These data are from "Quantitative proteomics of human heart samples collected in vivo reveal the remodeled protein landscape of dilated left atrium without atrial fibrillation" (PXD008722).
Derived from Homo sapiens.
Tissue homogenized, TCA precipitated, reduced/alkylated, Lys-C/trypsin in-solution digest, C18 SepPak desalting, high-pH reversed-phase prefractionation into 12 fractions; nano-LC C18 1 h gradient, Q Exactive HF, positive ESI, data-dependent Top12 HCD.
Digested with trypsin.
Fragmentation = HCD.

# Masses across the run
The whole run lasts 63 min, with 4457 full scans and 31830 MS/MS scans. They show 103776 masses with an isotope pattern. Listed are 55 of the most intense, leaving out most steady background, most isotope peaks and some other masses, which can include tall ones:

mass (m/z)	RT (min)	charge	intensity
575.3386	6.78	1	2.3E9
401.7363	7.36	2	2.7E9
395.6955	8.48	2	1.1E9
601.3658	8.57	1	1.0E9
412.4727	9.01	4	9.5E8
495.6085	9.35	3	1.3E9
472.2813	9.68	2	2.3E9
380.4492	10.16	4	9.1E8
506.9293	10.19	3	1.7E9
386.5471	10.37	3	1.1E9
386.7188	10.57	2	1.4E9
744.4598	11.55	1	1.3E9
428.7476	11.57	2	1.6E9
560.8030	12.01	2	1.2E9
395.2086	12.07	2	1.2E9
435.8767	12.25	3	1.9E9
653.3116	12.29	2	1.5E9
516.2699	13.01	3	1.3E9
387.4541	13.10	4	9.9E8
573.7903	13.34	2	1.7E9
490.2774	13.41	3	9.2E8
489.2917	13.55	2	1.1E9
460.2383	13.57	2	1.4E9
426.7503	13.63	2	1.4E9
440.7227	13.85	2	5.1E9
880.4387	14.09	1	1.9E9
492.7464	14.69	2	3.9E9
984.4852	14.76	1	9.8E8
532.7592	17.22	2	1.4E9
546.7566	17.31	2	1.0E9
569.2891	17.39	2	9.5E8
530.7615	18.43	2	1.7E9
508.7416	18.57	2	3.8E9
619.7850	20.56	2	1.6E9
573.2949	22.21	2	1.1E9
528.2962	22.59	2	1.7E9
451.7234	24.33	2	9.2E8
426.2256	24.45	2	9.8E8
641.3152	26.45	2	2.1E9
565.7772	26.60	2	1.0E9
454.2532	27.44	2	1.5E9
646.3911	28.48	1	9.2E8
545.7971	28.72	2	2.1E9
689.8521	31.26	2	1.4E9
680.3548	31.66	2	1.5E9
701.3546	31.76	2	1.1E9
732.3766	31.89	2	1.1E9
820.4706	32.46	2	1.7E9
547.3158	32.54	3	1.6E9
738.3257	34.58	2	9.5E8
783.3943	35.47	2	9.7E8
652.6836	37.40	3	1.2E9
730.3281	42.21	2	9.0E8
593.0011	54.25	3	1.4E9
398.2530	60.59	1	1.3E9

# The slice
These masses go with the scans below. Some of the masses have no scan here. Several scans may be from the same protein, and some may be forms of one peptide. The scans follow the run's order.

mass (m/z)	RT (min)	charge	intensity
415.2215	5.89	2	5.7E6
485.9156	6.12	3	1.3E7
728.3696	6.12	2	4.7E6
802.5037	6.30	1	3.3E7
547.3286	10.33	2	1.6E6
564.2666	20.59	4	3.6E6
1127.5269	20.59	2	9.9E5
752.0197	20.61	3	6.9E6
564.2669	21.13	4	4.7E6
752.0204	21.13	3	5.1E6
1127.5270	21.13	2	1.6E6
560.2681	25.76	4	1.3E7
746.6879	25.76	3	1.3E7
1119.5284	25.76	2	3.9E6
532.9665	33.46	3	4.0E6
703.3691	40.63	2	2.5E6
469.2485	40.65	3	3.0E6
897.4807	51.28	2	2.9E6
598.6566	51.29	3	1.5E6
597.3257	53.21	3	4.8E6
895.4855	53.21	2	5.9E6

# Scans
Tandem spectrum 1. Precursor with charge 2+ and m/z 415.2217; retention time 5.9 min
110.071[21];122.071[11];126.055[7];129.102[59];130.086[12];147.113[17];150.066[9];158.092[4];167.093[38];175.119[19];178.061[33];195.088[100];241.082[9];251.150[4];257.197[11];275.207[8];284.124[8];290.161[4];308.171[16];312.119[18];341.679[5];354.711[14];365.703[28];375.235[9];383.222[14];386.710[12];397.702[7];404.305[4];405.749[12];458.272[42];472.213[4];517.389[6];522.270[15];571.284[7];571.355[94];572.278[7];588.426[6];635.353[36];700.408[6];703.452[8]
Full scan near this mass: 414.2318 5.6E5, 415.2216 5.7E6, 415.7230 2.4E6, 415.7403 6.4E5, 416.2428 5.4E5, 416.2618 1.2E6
Identified fragments: 175.119 (y1+); 375.235 (y3+); 522.270 (y4+); 635.353 (y5+); 386.710 (y6++); 195.088 (b2+); 308.171 (b3+); 158.092 (y1-NH3+); 458.272 (y4-CH4SO+); 571.355 (y5-CH4SO+); 354.711 (y6-CH4SO++); 290.161 (b3-H2O+); 167.093 (a2+); 383.222 (precursor-CH4SO++); 110.071 (H immonium)
Likeliest peptide: GHLM[+15.9949]TVR
Match confidence: very high

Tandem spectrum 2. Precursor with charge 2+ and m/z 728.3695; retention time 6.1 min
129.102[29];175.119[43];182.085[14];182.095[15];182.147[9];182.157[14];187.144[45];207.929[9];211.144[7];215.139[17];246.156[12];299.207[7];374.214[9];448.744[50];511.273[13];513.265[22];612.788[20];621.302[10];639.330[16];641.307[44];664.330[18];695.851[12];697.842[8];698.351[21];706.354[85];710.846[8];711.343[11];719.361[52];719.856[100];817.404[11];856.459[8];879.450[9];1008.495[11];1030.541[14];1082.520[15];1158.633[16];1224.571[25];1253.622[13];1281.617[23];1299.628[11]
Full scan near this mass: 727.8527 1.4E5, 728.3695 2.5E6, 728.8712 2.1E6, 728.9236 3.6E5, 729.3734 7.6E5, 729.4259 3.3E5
Identified fragments: 175.119 (y1+); 246.156 (y2+); 374.214 (y3+); 511.273 (y4+); 639.330 (y5+); 448.744 (y7++); 513.265 (y8++); 621.302 (y10++); 215.139 (b2+); 817.404 (b7+); 1082.520 (b9+); 1281.617 (b11+); 641.307 (b11++); 879.450 (y7-NH3+); 1008.495 (y8-NH3+); 1224.571 (y10-NH3+); 612.788 (y10-NH3++); 187.144 (a2+); 1253.622 (a11+); 719.361 (precursor-H2O++); 719.856 (precursor-NH3++)
Likeliest peptide: TLSEETRQHQAR
Match confidence: very high

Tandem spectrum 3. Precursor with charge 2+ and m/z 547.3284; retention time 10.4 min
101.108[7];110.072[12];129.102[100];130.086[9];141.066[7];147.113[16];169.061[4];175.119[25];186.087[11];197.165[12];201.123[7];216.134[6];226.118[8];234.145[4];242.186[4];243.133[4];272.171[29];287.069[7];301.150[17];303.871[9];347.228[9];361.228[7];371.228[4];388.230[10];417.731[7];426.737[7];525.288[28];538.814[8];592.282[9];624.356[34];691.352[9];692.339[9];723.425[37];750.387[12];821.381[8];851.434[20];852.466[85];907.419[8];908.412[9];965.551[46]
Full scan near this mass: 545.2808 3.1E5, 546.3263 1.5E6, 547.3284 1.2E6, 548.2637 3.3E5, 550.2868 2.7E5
Identified fragments: 175.119 (y1+); 388.230 (y3+); 525.288 (y4+); 624.356 (y5+); 723.425 (y6+); 852.466 (y7+); 426.737 (y7++); 965.551 (y8+); 242.186 (b2+); 371.228 (b3+); 417.731 (y7-H2O++); 101.108 (a1+); 538.814 (precursor-NH3++); 243.133 (int LE); 110.072 (H immonium)
Likeliest peptide: KLEVVHNVR
Match confidence: very high

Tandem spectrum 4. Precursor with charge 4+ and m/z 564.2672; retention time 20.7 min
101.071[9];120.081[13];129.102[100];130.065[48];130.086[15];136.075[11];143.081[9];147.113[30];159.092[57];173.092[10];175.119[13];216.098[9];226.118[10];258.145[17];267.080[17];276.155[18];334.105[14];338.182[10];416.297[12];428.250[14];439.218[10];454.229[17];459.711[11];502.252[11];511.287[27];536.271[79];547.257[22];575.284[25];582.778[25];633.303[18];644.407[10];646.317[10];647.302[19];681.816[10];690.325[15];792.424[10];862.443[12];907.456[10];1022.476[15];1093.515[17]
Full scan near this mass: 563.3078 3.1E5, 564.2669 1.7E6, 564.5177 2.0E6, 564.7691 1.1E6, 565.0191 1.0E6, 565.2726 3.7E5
Identified fragments: 147.113 (y1+); 276.155 (y2+); 439.218 (y3+); 536.271 (y4+); 792.424 (y6+); 907.456 (y7+); 454.229 (y7++); 1022.476 (y8+); 1093.515 (y9+); 547.257 (y9++); 582.778 (y10++); 633.303 (y11++); 690.325 (y12++); 428.250 (b4+); 575.284 (b5+); 129.102 (y1-H2O+); 130.086 (y1-NH3+); 258.145 (y2-H2O+); 646.317 (y5-H2O+); 647.302 (y5-NH3+); 681.816 (y12-NH3++); 511.287 (b5-CH4SO+); 143.081 (int AA); 173.092 (int TA); 216.098 (int NT); 226.118 (int QP); 334.105 (int GEM[+15.9949]); 101.071 (Q immonium); 136.075 (Y immonium); 159.092 (W immonium)
Likeliest peptide: KLGEM[+15.9949]WNNTAADDKQPYEK
Match confidence: very high

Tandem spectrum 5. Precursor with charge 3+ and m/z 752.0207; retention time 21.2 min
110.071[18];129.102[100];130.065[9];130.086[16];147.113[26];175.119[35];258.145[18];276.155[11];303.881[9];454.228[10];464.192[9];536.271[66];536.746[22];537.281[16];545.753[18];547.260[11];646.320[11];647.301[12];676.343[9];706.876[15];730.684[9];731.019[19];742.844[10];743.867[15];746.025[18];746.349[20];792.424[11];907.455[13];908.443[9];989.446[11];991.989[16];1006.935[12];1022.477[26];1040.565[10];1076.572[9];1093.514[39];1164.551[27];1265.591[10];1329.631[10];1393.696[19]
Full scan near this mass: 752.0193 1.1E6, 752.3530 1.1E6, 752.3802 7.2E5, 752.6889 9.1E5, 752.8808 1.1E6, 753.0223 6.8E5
The same neutral mass as scan 4, in a different charge state and at about the same time. Recurring here: that scan's y2+, y4+, y6+, y7+, y7++, y8+, y9+ and y9++.
Identified fragments: 147.113 (y1+); 276.155 (y2+); 536.271 (y4+); 792.424 (y6+); 907.455 (y7+); 454.228 (y7++); 1022.477 (y8+); 1093.514 (y9+); 547.260 (y9++); 1164.551 (y10+); 1265.591 (y11+); 1006.935 (y17++); 989.446 (b8+); 545.753 (b9++); 129.102 (y1-H2O+); 130.086 (y1-NH3+); 258.145 (y2-H2O+); 646.320 (y5-H2O+); 647.301 (y5-NH3+); 536.746 (b9-H2O++); 730.684 (precursor-CH4SO+++); 746.349 (precursor-NH3+++); 731.019 (precursor-CH4SO+++ isotope)
Likeliest peptide: KLGEM[+15.9949]WNNTAADDKQPYEK
Match confidence: very high

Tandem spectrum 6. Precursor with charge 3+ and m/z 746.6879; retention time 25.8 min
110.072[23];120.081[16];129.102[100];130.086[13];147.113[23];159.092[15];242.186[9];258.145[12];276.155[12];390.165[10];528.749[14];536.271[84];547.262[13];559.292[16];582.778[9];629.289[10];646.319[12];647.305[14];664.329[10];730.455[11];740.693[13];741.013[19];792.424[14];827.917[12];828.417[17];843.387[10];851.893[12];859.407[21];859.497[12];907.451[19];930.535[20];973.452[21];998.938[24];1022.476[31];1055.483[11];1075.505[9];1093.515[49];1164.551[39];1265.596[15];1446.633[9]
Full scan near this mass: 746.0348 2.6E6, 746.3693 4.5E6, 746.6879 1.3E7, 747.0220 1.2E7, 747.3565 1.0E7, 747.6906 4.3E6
Relative to scan 4, this peptide measures about 16.00 Da lighter. Recurring here: that scan's y2+, y4+, y6+, y7+, y8+, y9+, y9++ and y10++. Moved by the same mass: that scan's b5+ to 559.292.
Identified fragments: 147.113 (y1+); 276.155 (y2+); 536.271 (y4+); 664.329 (y5+); 792.424 (y6+); 907.451 (y7+); 1022.476 (y8+); 1093.515 (y9+); 547.262 (y9++); 1164.551 (y10+); 582.778 (y10++); 1265.596 (y11+); 998.938 (y17++); 1055.483 (y18++); 242.186 (b2+); 559.292 (b5+); 859.407 (b7+); 973.452 (b8+); 1446.633 (b13+); 851.893 (b15++); 129.102 (y1-H2O+); 130.086 (y1-NH3+); 258.145 (y2-H2O+); 646.319 (y5-H2O+); 647.305 (y5-NH3+); 1075.505 (y9-H2O+); 528.749 (b9-H2O++); 843.387 (b15-NH3++); 741.013 (precursor-NH3+++); 390.165 (int PYE); 159.092 (W immonium)
Likeliest peptide: KLGEMWNNTAADDKQPYEK
Match confidence: very high

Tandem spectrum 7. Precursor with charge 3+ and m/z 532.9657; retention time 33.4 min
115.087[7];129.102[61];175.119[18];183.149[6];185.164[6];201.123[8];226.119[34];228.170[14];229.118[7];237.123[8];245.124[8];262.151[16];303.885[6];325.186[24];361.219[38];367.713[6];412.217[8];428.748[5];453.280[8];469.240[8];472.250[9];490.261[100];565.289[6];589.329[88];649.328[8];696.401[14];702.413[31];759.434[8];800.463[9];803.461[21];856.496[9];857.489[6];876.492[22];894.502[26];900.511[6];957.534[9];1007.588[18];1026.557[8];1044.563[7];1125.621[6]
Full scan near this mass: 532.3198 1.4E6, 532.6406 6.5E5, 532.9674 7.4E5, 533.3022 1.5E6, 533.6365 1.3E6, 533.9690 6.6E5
Identified fragments: nothing assigned
Likeliest peptide: no peptide assigned

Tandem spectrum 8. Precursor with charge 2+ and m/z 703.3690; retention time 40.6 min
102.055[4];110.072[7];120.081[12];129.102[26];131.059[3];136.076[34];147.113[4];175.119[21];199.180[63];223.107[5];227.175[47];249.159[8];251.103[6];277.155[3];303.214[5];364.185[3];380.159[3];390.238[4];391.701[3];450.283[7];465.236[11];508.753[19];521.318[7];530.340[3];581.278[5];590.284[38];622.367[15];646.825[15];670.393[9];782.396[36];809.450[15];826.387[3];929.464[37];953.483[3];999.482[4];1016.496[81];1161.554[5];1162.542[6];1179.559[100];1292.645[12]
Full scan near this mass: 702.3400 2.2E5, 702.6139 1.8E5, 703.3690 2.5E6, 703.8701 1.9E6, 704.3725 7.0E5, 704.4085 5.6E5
Identified fragments: 175.119 (y1+); 303.214 (y2+); 450.283 (y3+); 521.318 (y4+); 622.367 (y5+); 782.396 (y6+); 391.701 (y6++); 929.464 (y7+); 465.236 (y7++); 1016.496 (y8+); 508.753 (y8++); 1179.559 (y9+); 590.284 (y9++); 1292.645 (y10+); 646.825 (y10++); 227.175 (b2+); 390.238 (b3+); 1161.554 (y9-H2O+); 1162.542 (y9-NH3+); 581.278 (y9-H2O++); 199.180 (a2+); 223.107 (int YS-CO); 249.159 (int LY-CO); 251.103 (int YS); 277.155 (int LY); 364.185 (int LYS); 120.081 (F immonium); 136.076 (Y immonium)
Likeliest peptide: ILYSFC[+57.0215]TAFKR
Match confidence: very high

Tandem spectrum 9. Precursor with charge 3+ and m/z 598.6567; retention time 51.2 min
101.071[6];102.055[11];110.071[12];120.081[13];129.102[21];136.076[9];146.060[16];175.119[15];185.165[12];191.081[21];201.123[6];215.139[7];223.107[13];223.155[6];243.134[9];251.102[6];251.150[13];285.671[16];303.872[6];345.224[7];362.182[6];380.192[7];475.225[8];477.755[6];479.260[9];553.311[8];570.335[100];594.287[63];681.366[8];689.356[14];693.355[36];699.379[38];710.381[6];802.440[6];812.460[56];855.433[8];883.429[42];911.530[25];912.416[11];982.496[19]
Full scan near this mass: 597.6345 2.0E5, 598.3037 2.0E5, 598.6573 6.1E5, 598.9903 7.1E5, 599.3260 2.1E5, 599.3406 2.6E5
Identified fragments: 175.119 (y1+); 345.224 (y3+); 570.335 (y5+); 285.671 (y5++); 699.379 (y6+); 812.460 (y7+); 911.530 (y8+); 251.150 (b2+); 380.192 (b3+); 479.260 (b4+); 594.287 (b5+); 693.355 (b6+); 883.429 (b7+); 982.496 (b8+); 553.311 (y5-NH3+); 681.366 (y6-H2O+); 362.182 (b3-H2O+); 223.155 (a2+); 855.433 (a7+); 215.139 (int LE-CO); 243.134 (int LE); 101.071 (Q immonium); 102.055 (E immonium); 110.071 (H immonium)
Likeliest peptide: HLEVDVW[+3.9949]VIEPQGLR
Match confidence: high

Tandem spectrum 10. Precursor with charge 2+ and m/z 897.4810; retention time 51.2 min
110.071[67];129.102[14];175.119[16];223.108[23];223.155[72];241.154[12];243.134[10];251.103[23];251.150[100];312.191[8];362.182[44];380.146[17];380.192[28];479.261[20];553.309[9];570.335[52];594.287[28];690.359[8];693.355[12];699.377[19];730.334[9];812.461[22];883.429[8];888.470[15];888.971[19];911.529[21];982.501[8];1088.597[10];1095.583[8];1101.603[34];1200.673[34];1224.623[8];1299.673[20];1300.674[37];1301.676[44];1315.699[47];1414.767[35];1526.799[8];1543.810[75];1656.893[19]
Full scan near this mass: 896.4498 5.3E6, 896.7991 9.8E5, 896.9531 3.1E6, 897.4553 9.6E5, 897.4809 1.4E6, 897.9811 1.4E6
The same neutral mass as scan 9, in a different charge state and at about the same time. Shared peaks include scan 9's b6+, b7+, b8+, y1+, y5+, y6+, y7+ and y8+.
Identified fragments: 175.119 (y1+); 570.335 (y5+); 699.377 (y6+); 812.461 (y7+); 911.529 (y8+); 1101.603 (y9+); 1200.673 (y10+); 1315.699 (y11+); 1414.767 (y12+); 1543.810 (y13+); 1656.893 (y14+); 251.150 (b2+); 380.192 (b3+); 479.261 (b4+); 594.287 (b5+); 693.355 (b6+); 883.429 (b7+); 982.501 (b8+); 1095.583 (b9+); 1224.623 (b10+); 553.309 (y5-NH3+); 362.182 (b3-H2O+); 223.155 (a2+); 888.470 (precursor-H2O++); 888.971 (precursor-NH3++); 243.134 (int LE); 110.071 (H immonium)
Likeliest peptide: HLEVDVW[+3.9949]VIEPQGLR
Match confidence: high

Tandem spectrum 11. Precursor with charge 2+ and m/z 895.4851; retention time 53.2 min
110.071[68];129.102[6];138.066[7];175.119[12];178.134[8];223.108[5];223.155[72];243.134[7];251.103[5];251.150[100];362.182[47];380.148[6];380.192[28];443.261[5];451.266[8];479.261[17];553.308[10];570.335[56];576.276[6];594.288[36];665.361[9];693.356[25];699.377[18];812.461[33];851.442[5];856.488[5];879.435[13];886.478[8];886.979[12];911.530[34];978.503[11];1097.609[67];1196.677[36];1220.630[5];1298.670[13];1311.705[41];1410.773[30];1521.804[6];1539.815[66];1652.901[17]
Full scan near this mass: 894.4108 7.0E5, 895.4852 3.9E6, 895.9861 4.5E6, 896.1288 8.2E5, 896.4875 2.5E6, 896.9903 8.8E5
Compared with scan 10, this peptide measures about 3.99 Da lighter. The peaks in common include scan 10's b4+, b5+, b6+, y1+, y5+, y6+, y7+ and y8+. Moved by the same mass: that scan's b7+ to 879.435, b8+ to 978.503, b10+ to 1220.630, y9+ to 1097.609, y10+ to 1196.677.
Identified fragments: 175.119 (y1+); 570.335 (y5+); 699.377 (y6+); 812.461 (y7+); 911.530 (y8+); 1097.609 (y9+); 1196.677 (y10+); 1311.705 (y11+); 1410.773 (y12+); 1539.815 (y13+); 1652.901 (y14+); 251.150 (b2+); 380.192 (b3+); 479.261 (b4+); 594.288 (b5+); 693.356 (b6+); 879.435 (b7+); 978.503 (b8+); 1220.630 (b10+); 553.308 (y5-NH3+); 1521.804 (y13-H2O+); 362.182 (b3-H2O+); 576.276 (b5-H2O+); 223.155 (a2+); 451.266 (a4+); 665.361 (a6+); 851.442 (a7+); 886.478 (precursor-H2O++); 243.134 (int LE); 110.071 (H immonium); 886.979 (precursor-H2O++ isotope)
Likeliest peptide: HLEVDVWVIEPQGLR
Match confidence: very high

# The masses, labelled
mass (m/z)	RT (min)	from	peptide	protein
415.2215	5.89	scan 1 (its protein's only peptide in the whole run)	GHLM[+15.9949]TVR	THBD (rests on one peptide)
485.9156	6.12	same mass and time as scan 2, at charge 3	TLSEETRQHQAR	ATAD3A (or a close relative)
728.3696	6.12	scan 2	TLSEETRQHQAR	ATAD3A (or a close relative)
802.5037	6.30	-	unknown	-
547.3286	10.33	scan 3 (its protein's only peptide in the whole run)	KLEVVHNVR	LRRC14B (rests on one peptide)
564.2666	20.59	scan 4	KLGEM[+15.9949]WNNTAADDKQPYEK	HMGB1
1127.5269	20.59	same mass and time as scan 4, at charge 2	KLGEM[+15.9949]WNNTAADDKQPYEK	HMGB1
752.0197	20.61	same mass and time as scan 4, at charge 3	KLGEM[+15.9949]WNNTAADDKQPYEK	HMGB1
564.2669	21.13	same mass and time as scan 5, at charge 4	KLGEM[+15.9949]WNNTAADDKQPYEK	HMGB1
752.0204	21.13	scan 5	KLGEM[+15.9949]WNNTAADDKQPYEK	HMGB1
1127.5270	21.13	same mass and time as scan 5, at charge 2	KLGEM[+15.9949]WNNTAADDKQPYEK	HMGB1
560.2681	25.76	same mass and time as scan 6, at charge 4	KLGEMWNNTAADDKQPYEK	HMGB1
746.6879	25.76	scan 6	KLGEMWNNTAADDKQPYEK	HMGB1
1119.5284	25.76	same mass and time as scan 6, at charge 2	KLGEMWNNTAADDKQPYEK	HMGB1
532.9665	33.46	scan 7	unknown	-
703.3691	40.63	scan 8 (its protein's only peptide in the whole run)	ILYSFC[+57.0215]TAFKR	RABGAP1L (rests on one peptide)
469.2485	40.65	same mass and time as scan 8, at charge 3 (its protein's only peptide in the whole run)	ILYSFC[+57.0215]TAFKR	RABGAP1L (rests on one peptide)
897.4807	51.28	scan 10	HLEVDVW[+3.9949]VIEPQGLR	ITIH2
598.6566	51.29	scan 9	HLEVDVW[+3.9949]VIEPQGLR	ITIH2
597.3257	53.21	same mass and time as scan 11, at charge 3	HLEVDVWVIEPQGLR	ITIH2
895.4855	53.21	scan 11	HLEVDVWVIEPQGLR	ITIH2